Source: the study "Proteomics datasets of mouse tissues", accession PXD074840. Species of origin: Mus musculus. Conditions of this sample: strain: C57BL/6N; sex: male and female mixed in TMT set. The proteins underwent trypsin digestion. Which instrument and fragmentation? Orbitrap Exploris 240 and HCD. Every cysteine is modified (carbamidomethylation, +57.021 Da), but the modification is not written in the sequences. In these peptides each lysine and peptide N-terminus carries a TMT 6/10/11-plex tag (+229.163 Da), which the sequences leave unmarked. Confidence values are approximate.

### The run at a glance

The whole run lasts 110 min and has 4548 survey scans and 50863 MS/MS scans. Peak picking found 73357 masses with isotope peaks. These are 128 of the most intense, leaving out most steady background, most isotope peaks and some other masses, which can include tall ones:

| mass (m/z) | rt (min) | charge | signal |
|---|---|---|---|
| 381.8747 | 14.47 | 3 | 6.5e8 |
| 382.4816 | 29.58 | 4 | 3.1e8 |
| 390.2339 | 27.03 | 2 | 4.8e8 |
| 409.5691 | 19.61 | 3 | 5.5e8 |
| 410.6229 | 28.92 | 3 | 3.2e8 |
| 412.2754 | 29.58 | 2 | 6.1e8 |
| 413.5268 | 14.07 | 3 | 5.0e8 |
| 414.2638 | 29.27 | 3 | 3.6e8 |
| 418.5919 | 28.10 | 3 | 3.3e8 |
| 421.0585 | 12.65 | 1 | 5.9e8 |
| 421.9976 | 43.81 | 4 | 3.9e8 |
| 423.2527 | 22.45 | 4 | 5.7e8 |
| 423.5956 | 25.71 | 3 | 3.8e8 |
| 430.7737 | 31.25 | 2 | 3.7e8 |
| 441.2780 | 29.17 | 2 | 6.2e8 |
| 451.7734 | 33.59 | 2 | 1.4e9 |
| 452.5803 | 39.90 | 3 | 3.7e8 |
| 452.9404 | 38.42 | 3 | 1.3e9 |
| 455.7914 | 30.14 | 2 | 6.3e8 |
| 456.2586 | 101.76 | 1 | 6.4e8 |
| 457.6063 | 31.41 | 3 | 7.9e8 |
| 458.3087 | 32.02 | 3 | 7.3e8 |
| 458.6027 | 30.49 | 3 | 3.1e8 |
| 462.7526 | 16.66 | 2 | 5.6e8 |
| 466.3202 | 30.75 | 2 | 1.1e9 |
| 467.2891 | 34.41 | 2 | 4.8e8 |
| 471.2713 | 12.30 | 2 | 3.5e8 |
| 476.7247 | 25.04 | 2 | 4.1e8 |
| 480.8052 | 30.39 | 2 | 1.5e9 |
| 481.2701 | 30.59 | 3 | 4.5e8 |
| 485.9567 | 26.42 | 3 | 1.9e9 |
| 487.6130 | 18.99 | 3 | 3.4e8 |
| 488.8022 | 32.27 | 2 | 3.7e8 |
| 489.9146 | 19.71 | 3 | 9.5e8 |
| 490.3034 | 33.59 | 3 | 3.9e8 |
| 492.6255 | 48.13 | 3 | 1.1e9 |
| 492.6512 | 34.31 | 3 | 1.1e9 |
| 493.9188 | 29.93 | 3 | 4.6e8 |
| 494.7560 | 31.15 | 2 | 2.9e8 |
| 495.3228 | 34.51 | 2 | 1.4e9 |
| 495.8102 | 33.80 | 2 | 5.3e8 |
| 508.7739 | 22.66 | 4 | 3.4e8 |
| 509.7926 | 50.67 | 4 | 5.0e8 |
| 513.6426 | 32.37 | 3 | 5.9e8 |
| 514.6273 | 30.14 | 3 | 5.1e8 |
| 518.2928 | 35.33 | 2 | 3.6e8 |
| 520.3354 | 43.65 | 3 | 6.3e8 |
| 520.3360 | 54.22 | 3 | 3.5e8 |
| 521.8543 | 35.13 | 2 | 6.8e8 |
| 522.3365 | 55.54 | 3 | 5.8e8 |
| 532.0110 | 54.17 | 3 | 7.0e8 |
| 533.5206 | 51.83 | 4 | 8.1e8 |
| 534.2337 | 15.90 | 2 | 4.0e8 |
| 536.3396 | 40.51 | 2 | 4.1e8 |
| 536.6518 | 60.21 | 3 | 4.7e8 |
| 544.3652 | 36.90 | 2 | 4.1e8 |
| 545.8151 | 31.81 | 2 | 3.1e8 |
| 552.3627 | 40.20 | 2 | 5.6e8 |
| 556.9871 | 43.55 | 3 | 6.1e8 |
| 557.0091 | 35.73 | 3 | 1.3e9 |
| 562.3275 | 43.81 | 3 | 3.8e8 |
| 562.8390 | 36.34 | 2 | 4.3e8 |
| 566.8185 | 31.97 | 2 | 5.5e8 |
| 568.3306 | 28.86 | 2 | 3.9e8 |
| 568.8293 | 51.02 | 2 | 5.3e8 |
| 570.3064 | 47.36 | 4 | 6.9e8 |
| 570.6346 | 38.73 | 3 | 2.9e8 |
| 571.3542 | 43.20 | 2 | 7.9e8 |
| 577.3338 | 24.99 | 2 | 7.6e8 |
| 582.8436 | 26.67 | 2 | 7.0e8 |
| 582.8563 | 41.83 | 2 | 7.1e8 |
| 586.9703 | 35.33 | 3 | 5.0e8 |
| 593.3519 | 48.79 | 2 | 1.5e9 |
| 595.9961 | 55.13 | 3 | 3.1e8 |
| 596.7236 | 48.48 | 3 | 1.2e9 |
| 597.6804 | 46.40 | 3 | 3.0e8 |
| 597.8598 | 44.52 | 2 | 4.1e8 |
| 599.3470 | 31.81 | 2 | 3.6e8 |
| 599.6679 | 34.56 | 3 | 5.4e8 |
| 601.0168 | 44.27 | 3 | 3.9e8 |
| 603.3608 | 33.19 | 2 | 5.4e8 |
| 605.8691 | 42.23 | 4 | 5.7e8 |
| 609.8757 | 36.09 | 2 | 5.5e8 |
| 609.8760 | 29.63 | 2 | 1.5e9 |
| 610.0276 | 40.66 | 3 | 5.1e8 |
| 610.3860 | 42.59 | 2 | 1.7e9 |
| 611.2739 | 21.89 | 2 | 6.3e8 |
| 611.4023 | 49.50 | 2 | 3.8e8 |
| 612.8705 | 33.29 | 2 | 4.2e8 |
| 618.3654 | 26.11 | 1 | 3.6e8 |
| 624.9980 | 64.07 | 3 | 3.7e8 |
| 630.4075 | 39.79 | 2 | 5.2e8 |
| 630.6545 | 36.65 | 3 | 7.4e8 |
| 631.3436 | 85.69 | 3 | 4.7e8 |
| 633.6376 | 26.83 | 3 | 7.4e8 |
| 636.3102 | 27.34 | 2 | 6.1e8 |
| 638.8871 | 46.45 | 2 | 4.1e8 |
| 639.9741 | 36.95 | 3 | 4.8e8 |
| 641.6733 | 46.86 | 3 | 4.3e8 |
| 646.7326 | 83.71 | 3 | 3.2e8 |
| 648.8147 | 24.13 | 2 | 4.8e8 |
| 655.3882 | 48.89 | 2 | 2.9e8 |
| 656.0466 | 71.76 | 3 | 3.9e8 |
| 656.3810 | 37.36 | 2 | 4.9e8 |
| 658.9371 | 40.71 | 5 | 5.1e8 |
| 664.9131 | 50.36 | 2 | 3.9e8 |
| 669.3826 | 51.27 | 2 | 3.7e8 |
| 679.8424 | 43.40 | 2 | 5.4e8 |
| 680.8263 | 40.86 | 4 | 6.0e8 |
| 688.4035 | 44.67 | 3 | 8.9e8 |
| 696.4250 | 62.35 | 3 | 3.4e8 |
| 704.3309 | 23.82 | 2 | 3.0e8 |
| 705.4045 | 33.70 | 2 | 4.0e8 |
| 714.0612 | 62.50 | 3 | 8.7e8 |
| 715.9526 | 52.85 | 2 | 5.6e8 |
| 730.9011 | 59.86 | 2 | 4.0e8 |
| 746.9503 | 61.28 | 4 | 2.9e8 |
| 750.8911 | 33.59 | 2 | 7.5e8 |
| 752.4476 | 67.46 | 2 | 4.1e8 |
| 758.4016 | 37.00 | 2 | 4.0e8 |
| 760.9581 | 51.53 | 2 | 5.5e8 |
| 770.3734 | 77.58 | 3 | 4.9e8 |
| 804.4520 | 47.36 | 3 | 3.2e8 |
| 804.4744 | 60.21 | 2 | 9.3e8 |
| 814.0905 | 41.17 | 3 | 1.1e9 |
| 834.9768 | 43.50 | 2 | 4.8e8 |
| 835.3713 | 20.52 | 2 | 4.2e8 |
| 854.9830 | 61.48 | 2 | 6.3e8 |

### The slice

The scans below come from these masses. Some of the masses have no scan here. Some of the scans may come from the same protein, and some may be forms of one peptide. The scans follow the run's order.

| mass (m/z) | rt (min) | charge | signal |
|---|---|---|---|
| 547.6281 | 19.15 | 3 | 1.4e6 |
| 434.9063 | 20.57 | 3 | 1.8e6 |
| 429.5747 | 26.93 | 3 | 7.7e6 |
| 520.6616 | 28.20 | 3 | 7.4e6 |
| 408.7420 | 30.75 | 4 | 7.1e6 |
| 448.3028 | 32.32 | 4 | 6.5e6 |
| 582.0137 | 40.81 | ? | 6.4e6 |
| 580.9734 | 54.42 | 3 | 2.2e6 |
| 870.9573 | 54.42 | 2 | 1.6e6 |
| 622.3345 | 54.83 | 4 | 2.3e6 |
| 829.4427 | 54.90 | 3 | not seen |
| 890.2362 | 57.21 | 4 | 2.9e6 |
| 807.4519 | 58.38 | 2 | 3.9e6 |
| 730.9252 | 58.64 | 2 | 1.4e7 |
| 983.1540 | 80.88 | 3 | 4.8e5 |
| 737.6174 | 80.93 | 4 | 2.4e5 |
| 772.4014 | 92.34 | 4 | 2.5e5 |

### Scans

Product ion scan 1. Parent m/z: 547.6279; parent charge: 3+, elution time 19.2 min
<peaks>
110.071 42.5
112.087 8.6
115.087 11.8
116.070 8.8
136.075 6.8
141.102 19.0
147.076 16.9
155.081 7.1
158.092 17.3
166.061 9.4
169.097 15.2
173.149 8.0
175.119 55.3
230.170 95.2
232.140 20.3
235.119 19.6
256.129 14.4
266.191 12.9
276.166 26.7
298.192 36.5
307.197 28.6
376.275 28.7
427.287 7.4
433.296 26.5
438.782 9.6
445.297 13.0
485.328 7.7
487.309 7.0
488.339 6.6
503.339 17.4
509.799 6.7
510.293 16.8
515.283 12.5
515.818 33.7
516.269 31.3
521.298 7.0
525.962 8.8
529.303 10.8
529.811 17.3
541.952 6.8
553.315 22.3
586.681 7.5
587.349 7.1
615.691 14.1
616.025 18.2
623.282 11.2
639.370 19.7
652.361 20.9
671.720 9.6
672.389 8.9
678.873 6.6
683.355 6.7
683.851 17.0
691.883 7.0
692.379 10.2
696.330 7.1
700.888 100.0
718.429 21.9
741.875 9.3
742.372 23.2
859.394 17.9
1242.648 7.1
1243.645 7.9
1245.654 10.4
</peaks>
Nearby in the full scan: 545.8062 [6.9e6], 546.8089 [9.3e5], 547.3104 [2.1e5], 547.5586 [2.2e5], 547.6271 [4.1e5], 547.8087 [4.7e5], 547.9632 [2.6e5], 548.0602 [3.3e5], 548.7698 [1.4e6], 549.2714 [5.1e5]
Top candidate: KESTNSMETR (0.90)
Fragment assignments: {"175.119": "y1", "276.166": "y2", "623.282": "y5", "509.799": "b5++", "553.315": "b6++", "683.355": "b8++", "158.092": "y1-NH3", "541.952": "parent-NH3+++", "112.087": "R-NH3 immonium", "230.170": "intact tag"}

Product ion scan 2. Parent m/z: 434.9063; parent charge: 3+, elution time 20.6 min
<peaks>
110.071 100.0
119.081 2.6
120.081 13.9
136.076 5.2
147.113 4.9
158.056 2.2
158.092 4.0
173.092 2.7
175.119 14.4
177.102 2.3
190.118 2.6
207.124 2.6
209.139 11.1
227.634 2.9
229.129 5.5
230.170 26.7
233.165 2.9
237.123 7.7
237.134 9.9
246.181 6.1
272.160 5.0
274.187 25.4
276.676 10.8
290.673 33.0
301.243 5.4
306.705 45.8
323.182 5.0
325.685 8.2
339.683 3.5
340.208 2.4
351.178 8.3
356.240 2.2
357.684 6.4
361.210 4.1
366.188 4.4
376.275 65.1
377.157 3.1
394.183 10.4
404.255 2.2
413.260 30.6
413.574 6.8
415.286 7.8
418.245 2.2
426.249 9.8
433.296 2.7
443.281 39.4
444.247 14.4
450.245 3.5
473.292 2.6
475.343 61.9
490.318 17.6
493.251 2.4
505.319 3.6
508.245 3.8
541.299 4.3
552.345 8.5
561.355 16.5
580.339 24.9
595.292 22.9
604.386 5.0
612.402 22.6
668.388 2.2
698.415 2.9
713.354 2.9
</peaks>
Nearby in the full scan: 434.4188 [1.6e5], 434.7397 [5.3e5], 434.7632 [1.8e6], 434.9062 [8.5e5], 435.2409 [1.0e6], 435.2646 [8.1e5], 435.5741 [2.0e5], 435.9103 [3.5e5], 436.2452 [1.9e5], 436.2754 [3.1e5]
Top candidate: MM[Oxidation]PHANK (0.95)
Fragment assignments: {"376.275": "y1", "490.318": "y2", "561.355": "y3", "698.415": "y4", "361.210": "b1", "508.245": "b2", "473.292": "y2-NH3", "444.247": "b2-CH4SO", "541.299": "b3-CH4SO", "413.574": "parent-CH4SO+++", "110.071": "H immonium", "230.170": "intact tag"}

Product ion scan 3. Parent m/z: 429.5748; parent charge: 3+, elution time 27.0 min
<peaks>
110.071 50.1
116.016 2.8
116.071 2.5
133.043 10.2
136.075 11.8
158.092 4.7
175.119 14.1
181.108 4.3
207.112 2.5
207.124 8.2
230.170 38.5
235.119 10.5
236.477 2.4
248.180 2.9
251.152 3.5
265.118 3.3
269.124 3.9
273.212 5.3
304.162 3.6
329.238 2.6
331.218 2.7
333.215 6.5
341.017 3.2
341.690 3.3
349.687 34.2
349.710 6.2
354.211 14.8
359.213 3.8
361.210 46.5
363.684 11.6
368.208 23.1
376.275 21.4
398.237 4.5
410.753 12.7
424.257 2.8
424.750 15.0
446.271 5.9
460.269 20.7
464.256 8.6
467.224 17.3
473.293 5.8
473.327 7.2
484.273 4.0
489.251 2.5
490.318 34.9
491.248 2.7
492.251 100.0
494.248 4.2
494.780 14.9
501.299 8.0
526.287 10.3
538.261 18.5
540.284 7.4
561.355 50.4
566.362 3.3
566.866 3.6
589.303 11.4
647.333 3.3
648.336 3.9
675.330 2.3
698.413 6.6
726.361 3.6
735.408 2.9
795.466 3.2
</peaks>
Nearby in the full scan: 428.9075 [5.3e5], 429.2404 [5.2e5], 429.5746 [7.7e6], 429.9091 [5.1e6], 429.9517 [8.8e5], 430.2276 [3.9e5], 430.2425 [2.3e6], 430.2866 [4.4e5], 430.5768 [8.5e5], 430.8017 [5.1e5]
Relative to scan 2, this peptide measures about 15.99 Da lighter. Recurring here: scan 2's b1, y1, y2, y3 and y4. Shifted by that mass: that scan's b2 to 492.251.
Top candidate: MMPHANK (0.99)
Fragment assignments: {"376.275": "y1", "490.318": "y2", "561.355": "y3", "698.413": "y4", "349.710": "y4++", "795.466": "y5", "398.237": "y5++", "361.210": "b1", "492.251": "b2", "589.303": "b3", "726.361": "b4", "363.684": "b4++", "473.293": "y2-NH3", "333.215": "a1", "464.256": "a2", "207.124": "internal-PH-CO", "235.119": "internal-PH", "110.071": "H immonium", "230.170": "intact tag"}

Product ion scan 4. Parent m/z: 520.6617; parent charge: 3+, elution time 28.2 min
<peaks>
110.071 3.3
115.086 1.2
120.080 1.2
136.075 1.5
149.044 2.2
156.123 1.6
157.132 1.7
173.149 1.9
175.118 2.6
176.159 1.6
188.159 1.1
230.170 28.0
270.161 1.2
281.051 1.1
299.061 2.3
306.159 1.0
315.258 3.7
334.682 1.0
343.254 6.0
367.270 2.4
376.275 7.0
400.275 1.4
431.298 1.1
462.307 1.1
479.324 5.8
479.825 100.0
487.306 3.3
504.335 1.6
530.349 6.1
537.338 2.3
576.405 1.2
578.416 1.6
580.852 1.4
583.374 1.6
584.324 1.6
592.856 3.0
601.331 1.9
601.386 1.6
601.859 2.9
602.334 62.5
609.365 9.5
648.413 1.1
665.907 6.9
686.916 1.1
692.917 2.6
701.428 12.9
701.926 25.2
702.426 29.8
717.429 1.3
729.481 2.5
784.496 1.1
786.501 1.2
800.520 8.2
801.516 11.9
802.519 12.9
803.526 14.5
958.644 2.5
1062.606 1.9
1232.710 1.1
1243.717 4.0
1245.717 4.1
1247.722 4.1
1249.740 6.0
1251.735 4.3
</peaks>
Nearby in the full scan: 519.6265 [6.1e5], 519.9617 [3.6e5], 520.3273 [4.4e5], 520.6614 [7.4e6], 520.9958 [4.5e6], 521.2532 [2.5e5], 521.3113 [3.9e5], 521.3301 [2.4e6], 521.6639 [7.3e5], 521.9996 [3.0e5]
Top candidate: LGSDPQKK (0.99)
Fragment assignments: {"376.275": "y1", "367.270": "y2++", "431.298": "y3++", "958.644": "y4", "479.825": "y4++", "537.338": "y5++", "580.852": "y6++", "609.365": "y7++", "343.254": "b1", "400.275": "b2", "487.306": "b3", "602.334": "b4", "592.856": "b7++", "584.324": "b4-H2O", "315.258": "a1", "583.374": "internal-PQK", "230.170": "intact tag"}

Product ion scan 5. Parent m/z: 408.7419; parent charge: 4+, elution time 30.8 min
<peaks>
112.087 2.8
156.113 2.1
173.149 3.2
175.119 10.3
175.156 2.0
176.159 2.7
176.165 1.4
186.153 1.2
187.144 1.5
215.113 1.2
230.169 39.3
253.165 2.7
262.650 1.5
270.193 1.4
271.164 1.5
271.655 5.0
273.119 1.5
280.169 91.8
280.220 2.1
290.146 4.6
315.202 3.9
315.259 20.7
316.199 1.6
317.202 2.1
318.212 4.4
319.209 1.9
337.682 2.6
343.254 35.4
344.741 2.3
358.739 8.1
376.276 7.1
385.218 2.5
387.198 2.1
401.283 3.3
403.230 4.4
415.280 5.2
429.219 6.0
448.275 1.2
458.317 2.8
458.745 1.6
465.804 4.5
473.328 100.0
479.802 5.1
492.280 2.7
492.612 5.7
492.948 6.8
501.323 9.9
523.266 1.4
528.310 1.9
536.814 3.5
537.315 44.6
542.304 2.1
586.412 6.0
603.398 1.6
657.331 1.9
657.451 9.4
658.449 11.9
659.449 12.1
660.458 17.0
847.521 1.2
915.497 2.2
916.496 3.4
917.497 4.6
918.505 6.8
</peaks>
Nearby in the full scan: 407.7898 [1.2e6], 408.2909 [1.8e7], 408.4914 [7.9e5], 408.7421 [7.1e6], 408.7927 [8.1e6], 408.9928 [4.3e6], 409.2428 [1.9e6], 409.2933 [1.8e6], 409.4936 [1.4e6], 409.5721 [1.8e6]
Top candidate: KELEDLRDR (0.99)
Fragment assignments: {"175.119": "y1", "290.146": "y2", "280.169": "y4++", "337.682": "y5++", "458.745": "y7++", "523.266": "y8++", "358.739": "b2++", "415.280": "b3++", "479.802": "b4++", "537.315": "b5++", "448.275": "b7+++", "273.119": "y2-NH3", "429.219": "y3-NH3", "215.113": "y3-NH3++", "542.304": "y4-NH3", "271.164": "y4-H2O++", "271.655": "y4-NH3++", "657.331": "y5-NH3", "528.310": "b5-H2O++", "385.218": "internal-DLR", "112.087": "R-NH3 immonium", "230.169": "intact tag"}

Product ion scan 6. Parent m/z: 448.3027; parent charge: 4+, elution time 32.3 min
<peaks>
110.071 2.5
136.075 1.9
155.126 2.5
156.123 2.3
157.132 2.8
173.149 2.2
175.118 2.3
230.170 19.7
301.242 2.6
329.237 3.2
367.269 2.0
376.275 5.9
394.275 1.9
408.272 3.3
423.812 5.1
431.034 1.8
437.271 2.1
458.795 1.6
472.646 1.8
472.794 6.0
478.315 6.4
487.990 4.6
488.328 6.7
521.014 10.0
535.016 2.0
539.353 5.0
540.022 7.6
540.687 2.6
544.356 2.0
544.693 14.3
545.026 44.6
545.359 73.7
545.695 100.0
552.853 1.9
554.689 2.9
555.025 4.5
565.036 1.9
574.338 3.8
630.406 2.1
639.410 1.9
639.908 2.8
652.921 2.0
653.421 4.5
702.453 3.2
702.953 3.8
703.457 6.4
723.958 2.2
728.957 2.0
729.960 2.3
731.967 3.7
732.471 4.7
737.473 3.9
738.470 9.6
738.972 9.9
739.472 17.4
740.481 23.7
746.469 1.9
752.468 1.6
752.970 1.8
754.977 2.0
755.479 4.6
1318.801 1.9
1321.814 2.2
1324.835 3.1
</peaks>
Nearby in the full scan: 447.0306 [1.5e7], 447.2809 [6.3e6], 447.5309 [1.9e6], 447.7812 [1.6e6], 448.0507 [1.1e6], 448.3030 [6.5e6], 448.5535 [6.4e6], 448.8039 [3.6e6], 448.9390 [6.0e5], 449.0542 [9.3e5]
Top candidate: VKEEIKK (0.90)
Fragment assignments: {"376.275": "y1", "367.269": "y2++", "423.812": "y3++", "488.328": "y4++", "552.853": "y5++", "487.990": "y6+++", "329.237": "b1", "408.272": "b3++", "472.794": "b4++", "301.242": "a1", "230.170": "intact tag"}

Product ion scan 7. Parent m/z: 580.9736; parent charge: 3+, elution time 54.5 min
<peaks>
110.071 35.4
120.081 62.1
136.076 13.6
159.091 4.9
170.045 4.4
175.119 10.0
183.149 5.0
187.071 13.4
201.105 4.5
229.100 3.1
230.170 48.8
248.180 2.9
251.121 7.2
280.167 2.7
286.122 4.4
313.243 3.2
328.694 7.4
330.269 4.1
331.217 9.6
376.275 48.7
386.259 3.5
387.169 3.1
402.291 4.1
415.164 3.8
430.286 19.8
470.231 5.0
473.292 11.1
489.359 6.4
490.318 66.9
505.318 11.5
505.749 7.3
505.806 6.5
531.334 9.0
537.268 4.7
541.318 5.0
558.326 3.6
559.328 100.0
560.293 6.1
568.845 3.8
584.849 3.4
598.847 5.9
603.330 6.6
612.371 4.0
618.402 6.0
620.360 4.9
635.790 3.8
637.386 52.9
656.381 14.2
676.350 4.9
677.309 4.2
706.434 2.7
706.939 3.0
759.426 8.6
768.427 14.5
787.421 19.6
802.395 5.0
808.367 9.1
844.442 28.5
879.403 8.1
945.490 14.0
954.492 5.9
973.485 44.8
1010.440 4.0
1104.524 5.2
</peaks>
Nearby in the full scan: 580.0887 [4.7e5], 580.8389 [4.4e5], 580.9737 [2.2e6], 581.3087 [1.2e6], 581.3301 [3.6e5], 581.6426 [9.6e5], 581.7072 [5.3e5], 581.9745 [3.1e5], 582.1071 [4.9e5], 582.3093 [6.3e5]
Top candidate: TVEPMGEMFNK (0.99)
Fragment assignments: {"376.275": "y1", "490.318": "y2", "637.386": "y3", "768.427": "y4", "954.492": "y6", "331.217": "b1", "430.286": "b2", "559.328": "b3", "656.381": "b4", "787.421": "b5", "844.442": "b6", "973.485": "b7", "1104.524": "b8", "473.292": "y2-NH3", "620.360": "y3-NH3", "541.318": "b3-H2O", "402.291": "a2", "531.334": "a3", "759.426": "a5", "945.490": "a7", "187.071": "internal-GE", "201.105": "internal-PM-CO", "229.100": "internal-PM", "286.122": "internal-PMG", "415.164": "internal-EPMG", "120.081": "F immonium", "230.170": "intact tag"}

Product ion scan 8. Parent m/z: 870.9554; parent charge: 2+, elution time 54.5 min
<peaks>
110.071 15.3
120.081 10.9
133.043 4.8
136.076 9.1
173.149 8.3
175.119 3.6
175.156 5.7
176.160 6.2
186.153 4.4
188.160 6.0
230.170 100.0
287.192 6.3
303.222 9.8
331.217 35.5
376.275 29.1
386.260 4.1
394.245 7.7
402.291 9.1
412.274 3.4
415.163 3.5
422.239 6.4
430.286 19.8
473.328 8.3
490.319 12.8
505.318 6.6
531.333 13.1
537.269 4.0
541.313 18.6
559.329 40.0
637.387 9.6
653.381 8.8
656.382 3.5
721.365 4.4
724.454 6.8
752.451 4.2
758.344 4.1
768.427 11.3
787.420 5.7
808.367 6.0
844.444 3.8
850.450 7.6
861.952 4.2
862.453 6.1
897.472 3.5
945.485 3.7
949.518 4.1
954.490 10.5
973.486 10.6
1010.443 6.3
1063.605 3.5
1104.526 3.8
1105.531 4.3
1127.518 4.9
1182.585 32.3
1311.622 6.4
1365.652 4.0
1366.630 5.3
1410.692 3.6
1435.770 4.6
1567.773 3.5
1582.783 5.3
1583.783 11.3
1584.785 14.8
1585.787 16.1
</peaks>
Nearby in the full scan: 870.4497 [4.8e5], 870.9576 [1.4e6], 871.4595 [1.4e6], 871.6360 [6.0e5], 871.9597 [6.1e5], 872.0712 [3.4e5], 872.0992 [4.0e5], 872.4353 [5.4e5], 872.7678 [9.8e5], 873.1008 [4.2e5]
The same neutral mass as scan 7, in a different charge state and at about the same time. The peaks in common include scan 7's b6, b7, b8, y1, y2, y3, y4 and y6.
Top candidate: TVEPMGEMFNK (0.99)
Fragment assignments: {"376.275": "y1", "490.319": "y2", "637.387": "y3", "768.427": "y4", "897.472": "y5", "954.490": "y6", "1182.585": "y8", "1311.622": "y9", "1410.692": "y10", "331.217": "b1", "430.286": "b2", "559.329": "b3", "656.382": "b4", "787.420": "b5", "844.444": "b6", "973.486": "b7", "1104.526": "b8", "412.274": "b2-H2O", "541.313": "b3-H2O", "303.222": "a1", "402.291": "a2", "531.333": "a3", "945.485": "a7", "861.952": "parent-H2O++", "415.163": "internal-EPMG", "120.081": "F immonium", "230.170": "intact tag", "862.453": "parent-H2O++ iso1", "1105.531": "b8 iso1"}

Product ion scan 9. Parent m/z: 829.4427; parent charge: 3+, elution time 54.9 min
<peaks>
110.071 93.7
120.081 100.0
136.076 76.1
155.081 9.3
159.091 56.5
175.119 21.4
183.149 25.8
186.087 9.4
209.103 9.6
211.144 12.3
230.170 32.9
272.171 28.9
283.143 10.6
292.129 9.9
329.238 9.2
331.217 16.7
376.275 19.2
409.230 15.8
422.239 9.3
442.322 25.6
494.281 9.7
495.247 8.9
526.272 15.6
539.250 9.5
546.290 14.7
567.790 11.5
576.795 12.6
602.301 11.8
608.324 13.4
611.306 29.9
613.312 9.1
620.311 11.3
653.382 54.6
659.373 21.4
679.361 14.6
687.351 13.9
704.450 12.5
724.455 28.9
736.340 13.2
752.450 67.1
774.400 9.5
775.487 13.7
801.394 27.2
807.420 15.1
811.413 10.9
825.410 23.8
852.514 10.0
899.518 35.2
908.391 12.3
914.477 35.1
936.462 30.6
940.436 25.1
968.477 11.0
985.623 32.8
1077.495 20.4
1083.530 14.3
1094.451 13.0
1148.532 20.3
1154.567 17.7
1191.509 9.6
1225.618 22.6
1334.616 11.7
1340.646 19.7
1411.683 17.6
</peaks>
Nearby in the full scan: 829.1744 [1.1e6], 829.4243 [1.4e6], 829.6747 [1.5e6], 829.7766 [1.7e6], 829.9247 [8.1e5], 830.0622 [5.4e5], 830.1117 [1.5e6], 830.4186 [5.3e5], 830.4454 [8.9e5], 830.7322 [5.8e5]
Top candidate: ENVDNLHTSMMPLATNLK (0.99)
Fragment assignments: {"376.275": "y1", "704.450": "y4", "775.487": "y5", "985.623": "y7", "687.351": "b4", "801.394": "b5", "914.477": "b6", "526.272": "b7++", "576.795": "b8++", "620.311": "b9++", "567.790": "b8-H2O++", "611.306": "b9-H2O++", "331.217": "a1", "110.071": "H immonium", "230.170": "intact tag"}

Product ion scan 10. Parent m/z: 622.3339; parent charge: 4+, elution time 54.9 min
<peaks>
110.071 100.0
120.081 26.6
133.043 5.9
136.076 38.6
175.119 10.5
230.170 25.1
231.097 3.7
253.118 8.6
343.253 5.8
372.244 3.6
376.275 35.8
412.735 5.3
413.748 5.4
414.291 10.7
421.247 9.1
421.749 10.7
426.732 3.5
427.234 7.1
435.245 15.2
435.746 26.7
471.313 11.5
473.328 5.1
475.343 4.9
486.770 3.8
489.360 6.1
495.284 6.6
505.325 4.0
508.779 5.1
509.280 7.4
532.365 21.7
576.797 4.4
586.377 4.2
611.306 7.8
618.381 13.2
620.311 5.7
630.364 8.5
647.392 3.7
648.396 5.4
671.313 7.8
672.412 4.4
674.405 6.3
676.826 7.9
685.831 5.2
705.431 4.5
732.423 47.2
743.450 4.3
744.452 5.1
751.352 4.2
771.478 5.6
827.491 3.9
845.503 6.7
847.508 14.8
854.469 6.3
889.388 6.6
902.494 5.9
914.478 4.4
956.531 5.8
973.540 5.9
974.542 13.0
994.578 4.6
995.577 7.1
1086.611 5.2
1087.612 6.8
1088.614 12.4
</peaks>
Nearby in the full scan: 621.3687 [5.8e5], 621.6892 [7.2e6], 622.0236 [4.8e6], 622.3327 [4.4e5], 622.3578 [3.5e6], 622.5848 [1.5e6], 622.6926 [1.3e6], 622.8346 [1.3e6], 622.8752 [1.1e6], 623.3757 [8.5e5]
The same neutral mass as scan 9, in a different charge state and at about the same time. Shared peaks include that scan's b6, b8++, b9++ and y1.
Top candidate: ENVDNLHTSMMPLATNLK (0.90)
Fragment assignments: {"376.275": "y1", "489.360": "y2", "914.478": "b6", "576.797": "b8++", "620.311": "b9++", "685.831": "b10++", "751.352": "b11++", "586.377": "y3-NH3", "611.306": "b9-H2O++", "676.826": "b10-H2O++", "110.071": "H immonium", "230.170": "intact tag"}
Likely also present: AAVFNHFISDGVK (3+, m/z 621.69): b2 372.244, b3 471.313, y2 475.343, y3 532.365, b4 618.381, y4 647.392, b5 732.423, y6 847.508, y7 994.578

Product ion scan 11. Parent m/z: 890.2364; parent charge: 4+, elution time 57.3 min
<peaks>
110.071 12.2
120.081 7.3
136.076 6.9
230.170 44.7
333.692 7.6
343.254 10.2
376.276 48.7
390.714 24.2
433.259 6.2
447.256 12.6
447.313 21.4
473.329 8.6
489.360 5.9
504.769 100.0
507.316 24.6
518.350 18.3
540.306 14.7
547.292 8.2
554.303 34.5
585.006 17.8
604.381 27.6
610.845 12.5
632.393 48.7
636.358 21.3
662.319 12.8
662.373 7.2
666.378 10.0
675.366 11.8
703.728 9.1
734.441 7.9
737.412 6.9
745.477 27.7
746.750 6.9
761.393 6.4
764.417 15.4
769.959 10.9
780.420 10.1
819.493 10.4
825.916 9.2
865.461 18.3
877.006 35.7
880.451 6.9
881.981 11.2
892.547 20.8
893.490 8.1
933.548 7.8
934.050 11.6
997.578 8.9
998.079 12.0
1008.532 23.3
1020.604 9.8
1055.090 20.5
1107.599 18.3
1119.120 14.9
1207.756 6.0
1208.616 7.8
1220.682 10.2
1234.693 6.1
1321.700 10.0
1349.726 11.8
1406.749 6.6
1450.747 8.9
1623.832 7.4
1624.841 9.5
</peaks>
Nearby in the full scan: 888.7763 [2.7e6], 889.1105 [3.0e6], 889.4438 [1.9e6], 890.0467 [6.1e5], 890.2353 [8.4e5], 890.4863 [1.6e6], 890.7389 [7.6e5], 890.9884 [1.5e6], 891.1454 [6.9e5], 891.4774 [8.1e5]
Top candidate: LQEHLKPYAVDLQDQINTQTQEMK (0.99)
Fragment assignments: {"376.276": "y1", "507.316": "y2", "636.358": "y3", "764.417": "y4", "865.461": "y5", "1208.616": "y8", "1321.700": "y9", "343.254": "b1", "737.412": "b4", "1207.756": "b6", "604.381": "b6++", "734.441": "b8++", "769.959": "b9++", "819.493": "b10++", "877.006": "b11++", "585.006": "b11+++", "933.548": "b12++", "997.578": "b13++", "1055.090": "b14++", "703.728": "b14+++", "1119.120": "b15++", "110.071": "H immonium", "136.076": "Y immonium", "230.170": "intact tag", "934.050": "b12++ iso1", "998.079": "b13++ iso1"}
Likely also present: LGEHNIDVLEGNEQFINAAK (3+, m/z 890.48): y2 447.313, y3 518.350, y4 632.393, b4 666.378, y5 745.477, b5 780.420, y6 892.547, b7 1008.532, y7 1020.604, b8 1107.599, b9 1220.682, b10 1349.726, b11 1406.749

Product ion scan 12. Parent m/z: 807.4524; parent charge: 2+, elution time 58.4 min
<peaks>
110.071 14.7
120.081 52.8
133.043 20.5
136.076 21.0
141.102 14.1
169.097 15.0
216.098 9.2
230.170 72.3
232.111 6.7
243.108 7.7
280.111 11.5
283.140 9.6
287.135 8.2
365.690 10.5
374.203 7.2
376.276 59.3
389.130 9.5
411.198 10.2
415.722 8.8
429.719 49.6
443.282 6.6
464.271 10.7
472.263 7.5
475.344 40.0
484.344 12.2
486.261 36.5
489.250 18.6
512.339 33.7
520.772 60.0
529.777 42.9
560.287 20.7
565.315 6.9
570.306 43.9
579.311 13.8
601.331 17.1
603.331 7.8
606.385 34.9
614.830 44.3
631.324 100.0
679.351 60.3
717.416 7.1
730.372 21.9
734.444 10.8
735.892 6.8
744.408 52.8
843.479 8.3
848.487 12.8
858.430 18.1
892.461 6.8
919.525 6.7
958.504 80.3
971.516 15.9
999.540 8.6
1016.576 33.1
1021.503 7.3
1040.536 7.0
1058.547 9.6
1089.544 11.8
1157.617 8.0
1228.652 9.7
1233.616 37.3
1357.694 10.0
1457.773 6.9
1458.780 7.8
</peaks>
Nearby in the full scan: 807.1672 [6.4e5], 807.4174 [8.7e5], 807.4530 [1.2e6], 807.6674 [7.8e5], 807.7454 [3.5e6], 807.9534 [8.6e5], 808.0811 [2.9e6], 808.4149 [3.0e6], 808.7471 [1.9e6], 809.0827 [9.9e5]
Top candidate: VNSFMSTLEK (0.60)
Fragment assignments: {"376.276": "y1", "443.282": "b2", "919.525": "y6-H2O", "120.081": "F immonium", "230.170": "intact tag"}

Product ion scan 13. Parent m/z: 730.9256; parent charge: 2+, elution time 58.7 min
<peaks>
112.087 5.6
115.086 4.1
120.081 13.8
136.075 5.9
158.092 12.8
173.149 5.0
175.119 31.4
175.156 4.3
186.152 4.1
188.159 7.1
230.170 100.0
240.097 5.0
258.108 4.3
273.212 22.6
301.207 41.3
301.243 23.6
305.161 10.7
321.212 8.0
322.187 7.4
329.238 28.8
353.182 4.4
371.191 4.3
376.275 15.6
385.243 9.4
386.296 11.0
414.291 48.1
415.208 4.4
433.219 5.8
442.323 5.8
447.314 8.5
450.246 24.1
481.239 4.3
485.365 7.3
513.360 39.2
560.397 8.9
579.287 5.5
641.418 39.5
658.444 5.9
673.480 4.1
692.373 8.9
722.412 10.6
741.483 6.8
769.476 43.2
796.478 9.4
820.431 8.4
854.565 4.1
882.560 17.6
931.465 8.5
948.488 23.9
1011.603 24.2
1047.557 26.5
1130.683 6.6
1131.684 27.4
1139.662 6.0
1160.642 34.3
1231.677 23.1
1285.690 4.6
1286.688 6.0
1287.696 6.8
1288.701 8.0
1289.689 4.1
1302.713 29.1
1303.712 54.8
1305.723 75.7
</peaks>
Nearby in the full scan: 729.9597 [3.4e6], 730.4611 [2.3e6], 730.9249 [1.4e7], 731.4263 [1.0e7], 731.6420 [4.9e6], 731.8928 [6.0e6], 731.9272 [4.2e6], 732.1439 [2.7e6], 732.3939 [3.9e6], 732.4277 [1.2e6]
Top candidate: ALVQQLEQFR (0.99)
Fragment assignments: {"175.119": "y1", "322.187": "y2", "450.246": "y3", "579.287": "y4", "692.373": "y5", "820.431": "y6", "948.488": "y7", "1047.557": "y8", "1160.642": "y9", "301.207": "b1", "414.291": "b2", "513.360": "b3", "641.418": "b4", "769.476": "b5", "882.560": "b6", "1011.603": "b7", "1139.662": "b8", "158.092": "y1-NH3", "305.161": "y2-NH3", "433.219": "y3-NH3", "931.465": "y7-NH3", "273.212": "a1", "386.296": "a2", "485.365": "a3", "741.483": "a5", "854.565": "a6", "722.412": "parent-NH3++", "240.097": "internal-EQ-H2O", "258.108": "internal-EQ", "353.182": "internal-QLE-H2O", "371.191": "internal-QLE", "112.087": "R-NH3 immonium", "120.081": "F immonium", "230.170": "intact tag"}

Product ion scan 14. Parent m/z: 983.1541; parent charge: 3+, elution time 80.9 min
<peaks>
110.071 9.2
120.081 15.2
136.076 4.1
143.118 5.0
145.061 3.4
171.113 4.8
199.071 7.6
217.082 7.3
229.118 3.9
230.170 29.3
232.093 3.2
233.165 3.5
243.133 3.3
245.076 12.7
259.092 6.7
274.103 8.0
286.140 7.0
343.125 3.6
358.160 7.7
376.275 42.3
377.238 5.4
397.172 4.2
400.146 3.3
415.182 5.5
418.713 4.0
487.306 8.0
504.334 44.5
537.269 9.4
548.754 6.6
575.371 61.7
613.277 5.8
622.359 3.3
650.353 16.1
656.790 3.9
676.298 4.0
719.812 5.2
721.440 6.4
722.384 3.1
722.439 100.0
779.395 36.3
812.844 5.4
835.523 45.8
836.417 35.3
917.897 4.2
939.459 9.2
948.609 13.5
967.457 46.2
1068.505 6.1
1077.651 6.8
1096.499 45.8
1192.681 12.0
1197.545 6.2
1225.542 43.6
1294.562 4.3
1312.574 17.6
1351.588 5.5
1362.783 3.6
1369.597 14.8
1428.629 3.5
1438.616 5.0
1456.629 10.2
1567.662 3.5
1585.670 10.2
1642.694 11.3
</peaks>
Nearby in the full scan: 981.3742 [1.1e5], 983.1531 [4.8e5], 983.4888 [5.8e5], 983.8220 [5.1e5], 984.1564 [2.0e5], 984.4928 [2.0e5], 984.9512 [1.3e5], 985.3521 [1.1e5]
Top candidate: FCLEGMEESGSEGLDELIFAQK (0.99)
Fragment assignments: {"376.275": "y1", "504.334": "y2", "575.371": "y3", "722.439": "y4", "835.523": "y5", "948.609": "y6", "1077.651": "y7", "1192.681": "y8", "1362.783": "y10", "377.238": "b1", "537.269": "b2", "650.353": "b3", "779.395": "b4", "836.417": "b5", "967.457": "b6", "1096.499": "b7", "1225.542": "b8", "1312.574": "b9", "1369.597": "b10", "1456.629": "b11", "1585.670": "b12", "1642.694": "b13", "487.306": "y2-NH3", "1294.562": "b9-H2O", "1351.588": "b10-H2O", "1438.616": "b11-H2O", "1567.662": "b12-H2O", "622.359": "a3", "939.459": "a6", "1068.505": "a7", "1197.545": "a8", "1428.629": "a11", "143.118": "internal-GL-CO", "145.061": "internal-SG", "171.113": "internal-GL", "199.071": "internal-ES-H2O", "217.082": "internal-ES", "229.118": "internal-LD", "232.093": "internal-SGS", "243.133": "internal-LE", "245.076": "internal-DE", "259.092": "internal-EE", "274.103": "internal-ESG", "286.140": "internal-GLD", "358.160": "internal-LDE", "415.182": "internal-EGLD", "120.081": "F immonium", "230.170": "intact tag"}

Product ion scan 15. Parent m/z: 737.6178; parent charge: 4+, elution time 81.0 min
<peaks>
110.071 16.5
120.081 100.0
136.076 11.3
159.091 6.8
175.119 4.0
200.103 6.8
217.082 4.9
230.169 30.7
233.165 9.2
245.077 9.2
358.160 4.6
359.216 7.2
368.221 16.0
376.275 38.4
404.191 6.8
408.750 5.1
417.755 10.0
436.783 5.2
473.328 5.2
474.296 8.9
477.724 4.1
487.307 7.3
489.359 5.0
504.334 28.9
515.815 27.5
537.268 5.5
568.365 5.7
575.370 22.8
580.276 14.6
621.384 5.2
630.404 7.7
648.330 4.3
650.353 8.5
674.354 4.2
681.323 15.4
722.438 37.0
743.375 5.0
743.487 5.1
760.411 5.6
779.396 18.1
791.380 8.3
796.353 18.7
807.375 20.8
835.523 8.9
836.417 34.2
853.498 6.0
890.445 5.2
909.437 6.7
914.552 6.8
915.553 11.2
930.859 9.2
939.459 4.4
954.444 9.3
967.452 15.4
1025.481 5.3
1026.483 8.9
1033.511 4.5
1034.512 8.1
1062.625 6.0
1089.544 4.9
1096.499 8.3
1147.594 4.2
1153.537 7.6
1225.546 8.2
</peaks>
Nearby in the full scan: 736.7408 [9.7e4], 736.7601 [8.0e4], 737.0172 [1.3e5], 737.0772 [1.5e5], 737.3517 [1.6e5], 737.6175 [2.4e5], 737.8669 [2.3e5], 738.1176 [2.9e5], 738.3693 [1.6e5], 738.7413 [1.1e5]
The same neutral mass as scan 14, in a different charge state and at about the same time. Shared peaks include that scan's b6, b7, b8, y1, y2, y3, y4 and y5.
Top candidate: FCLEGMEESGSEGLDELIFAQK (0.99)
Fragment assignments: {"376.275": "y1", "504.334": "y2", "575.370": "y3", "722.438": "y4", "835.523": "y5", "537.268": "b2", "650.353": "b3", "779.396": "b4", "836.417": "b5", "967.452": "b6", "1096.499": "b7", "1225.546": "b8", "487.307": "y2-NH3", "939.459": "a6", "200.103": "internal-AQ", "217.082": "internal-ES", "245.077": "internal-DE", "358.160": "internal-LDE", "120.081": "F immonium", "230.169": "intact tag"}

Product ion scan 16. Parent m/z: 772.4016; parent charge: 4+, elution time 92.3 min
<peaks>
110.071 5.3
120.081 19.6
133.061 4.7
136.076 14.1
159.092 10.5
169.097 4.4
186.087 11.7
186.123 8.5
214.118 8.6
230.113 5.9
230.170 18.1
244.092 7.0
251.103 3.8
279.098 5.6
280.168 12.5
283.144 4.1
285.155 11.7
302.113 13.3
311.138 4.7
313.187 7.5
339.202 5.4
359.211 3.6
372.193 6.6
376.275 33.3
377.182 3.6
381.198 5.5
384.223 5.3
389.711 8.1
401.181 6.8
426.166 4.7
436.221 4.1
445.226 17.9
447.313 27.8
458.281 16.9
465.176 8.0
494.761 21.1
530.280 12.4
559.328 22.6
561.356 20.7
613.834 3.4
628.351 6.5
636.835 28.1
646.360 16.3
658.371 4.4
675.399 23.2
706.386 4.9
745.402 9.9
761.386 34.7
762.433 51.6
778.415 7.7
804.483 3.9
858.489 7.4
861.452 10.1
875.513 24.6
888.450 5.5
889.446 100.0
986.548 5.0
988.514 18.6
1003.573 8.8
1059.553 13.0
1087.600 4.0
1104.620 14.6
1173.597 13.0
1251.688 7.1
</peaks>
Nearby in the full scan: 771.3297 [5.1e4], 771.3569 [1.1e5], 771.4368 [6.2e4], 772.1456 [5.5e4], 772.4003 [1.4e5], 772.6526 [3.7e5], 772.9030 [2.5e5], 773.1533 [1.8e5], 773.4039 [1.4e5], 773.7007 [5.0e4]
Top candidate: EVTSDQVANVVWDYFTQLSNNAK (0.99)
Fragment assignments: {"376.275": "y1", "447.313": "y2", "561.356": "y3", "675.399": "y4", "762.433": "y5", "875.513": "y6", "1003.573": "y7", "1104.620": "y8", "1251.688": "y9", "359.211": "b1", "458.281": "b2", "559.328": "b3", "646.360": "b4", "761.386": "b5", "889.446": "b6", "988.514": "b7", "1059.553": "b8", "1173.597": "b9", "658.371": "y4-NH3", "745.402": "y5-NH3", "858.489": "y6-NH3", "986.548": "y7-NH3", "1087.600": "y8-NH3", "628.351": "b4-H2O", "861.452": "a6", "186.087": "internal-AN", "186.123": "internal-NV-CO", "214.118": "internal-NV", "230.113": "internal-TQ", "244.092": "internal-DQ", "251.103": "internal-DY-CO", "279.098": "internal-DY", "283.144": "internal-YF-CO", "285.155": "internal-VAN", "302.113": "internal-WD", "311.138": "internal-YF", "313.187": "internal-NVV", "377.182": "internal-FTQ", "384.223": "internal-VANV", "401.181": "internal-VWD", "426.166": "internal-DYF", "465.176": "internal-WDY", "120.081": "F immonium", "136.076": "Y immonium", "159.092": "W immonium", "230.170": "intact tag"}

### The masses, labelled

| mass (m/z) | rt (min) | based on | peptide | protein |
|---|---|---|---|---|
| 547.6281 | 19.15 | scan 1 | KESTNSMETR | Vbp1 |
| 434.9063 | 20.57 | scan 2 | MM[Oxidation]PHANK | Apoa4 |
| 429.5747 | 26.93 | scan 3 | MMPHANK | Apoa4 |
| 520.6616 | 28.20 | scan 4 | LGSDPQKK | Cndp2 |
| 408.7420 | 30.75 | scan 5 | KELEDLRDR | Apoa4 |
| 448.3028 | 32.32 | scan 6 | VKEEIKK | Apoa4 |
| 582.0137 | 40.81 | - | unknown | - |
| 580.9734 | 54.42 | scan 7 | TVEPMGEMFNK | Apoa4 |
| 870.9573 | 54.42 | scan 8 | TVEPMGEMFNK | Apoa4 |
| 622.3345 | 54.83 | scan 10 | ENVDNLHTSMMPLATNLK | Apoa4 |
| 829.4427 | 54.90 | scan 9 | ENVDNLHTSMMPLATNLK | Apoa4 |
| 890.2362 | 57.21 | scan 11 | LQEHLKPYAVDLQDQINTQTQEMK | Apoa4 |
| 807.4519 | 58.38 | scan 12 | VNSFMSTLEK (uncertain) | Apoa4, if the peptide is right |
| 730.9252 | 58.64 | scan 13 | ALVQQLEQFR | Apoa4 |
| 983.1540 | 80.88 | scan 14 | FCLEGMEESGSEGLDELIFAQK | Cndp2 |
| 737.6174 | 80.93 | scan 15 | FCLEGMEESGSEGLDELIFAQK | Cndp2 |
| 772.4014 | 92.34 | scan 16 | EVTSDQVANVVWDYFTQLSNNAK | Apoa4 |

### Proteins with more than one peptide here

- Scans 2, 3, 5, 6, 7, 8, 9, 10, 11, 13 and 16: 8 peptides of Apolipoprotein A-IV (Apoa4, P06728). These scans cover residues 21-43, 98-119, 131-154, 170-187 and 306-326 of its 395 residues. Scan 12 may belong here too.
- Scans 4, 14 and 15: 2 peptides of Cytosolic non-specific dipeptidase (Cndp2, Q9D1A2). These scans cover residues 85-92 and 160-181 of its 475 residues.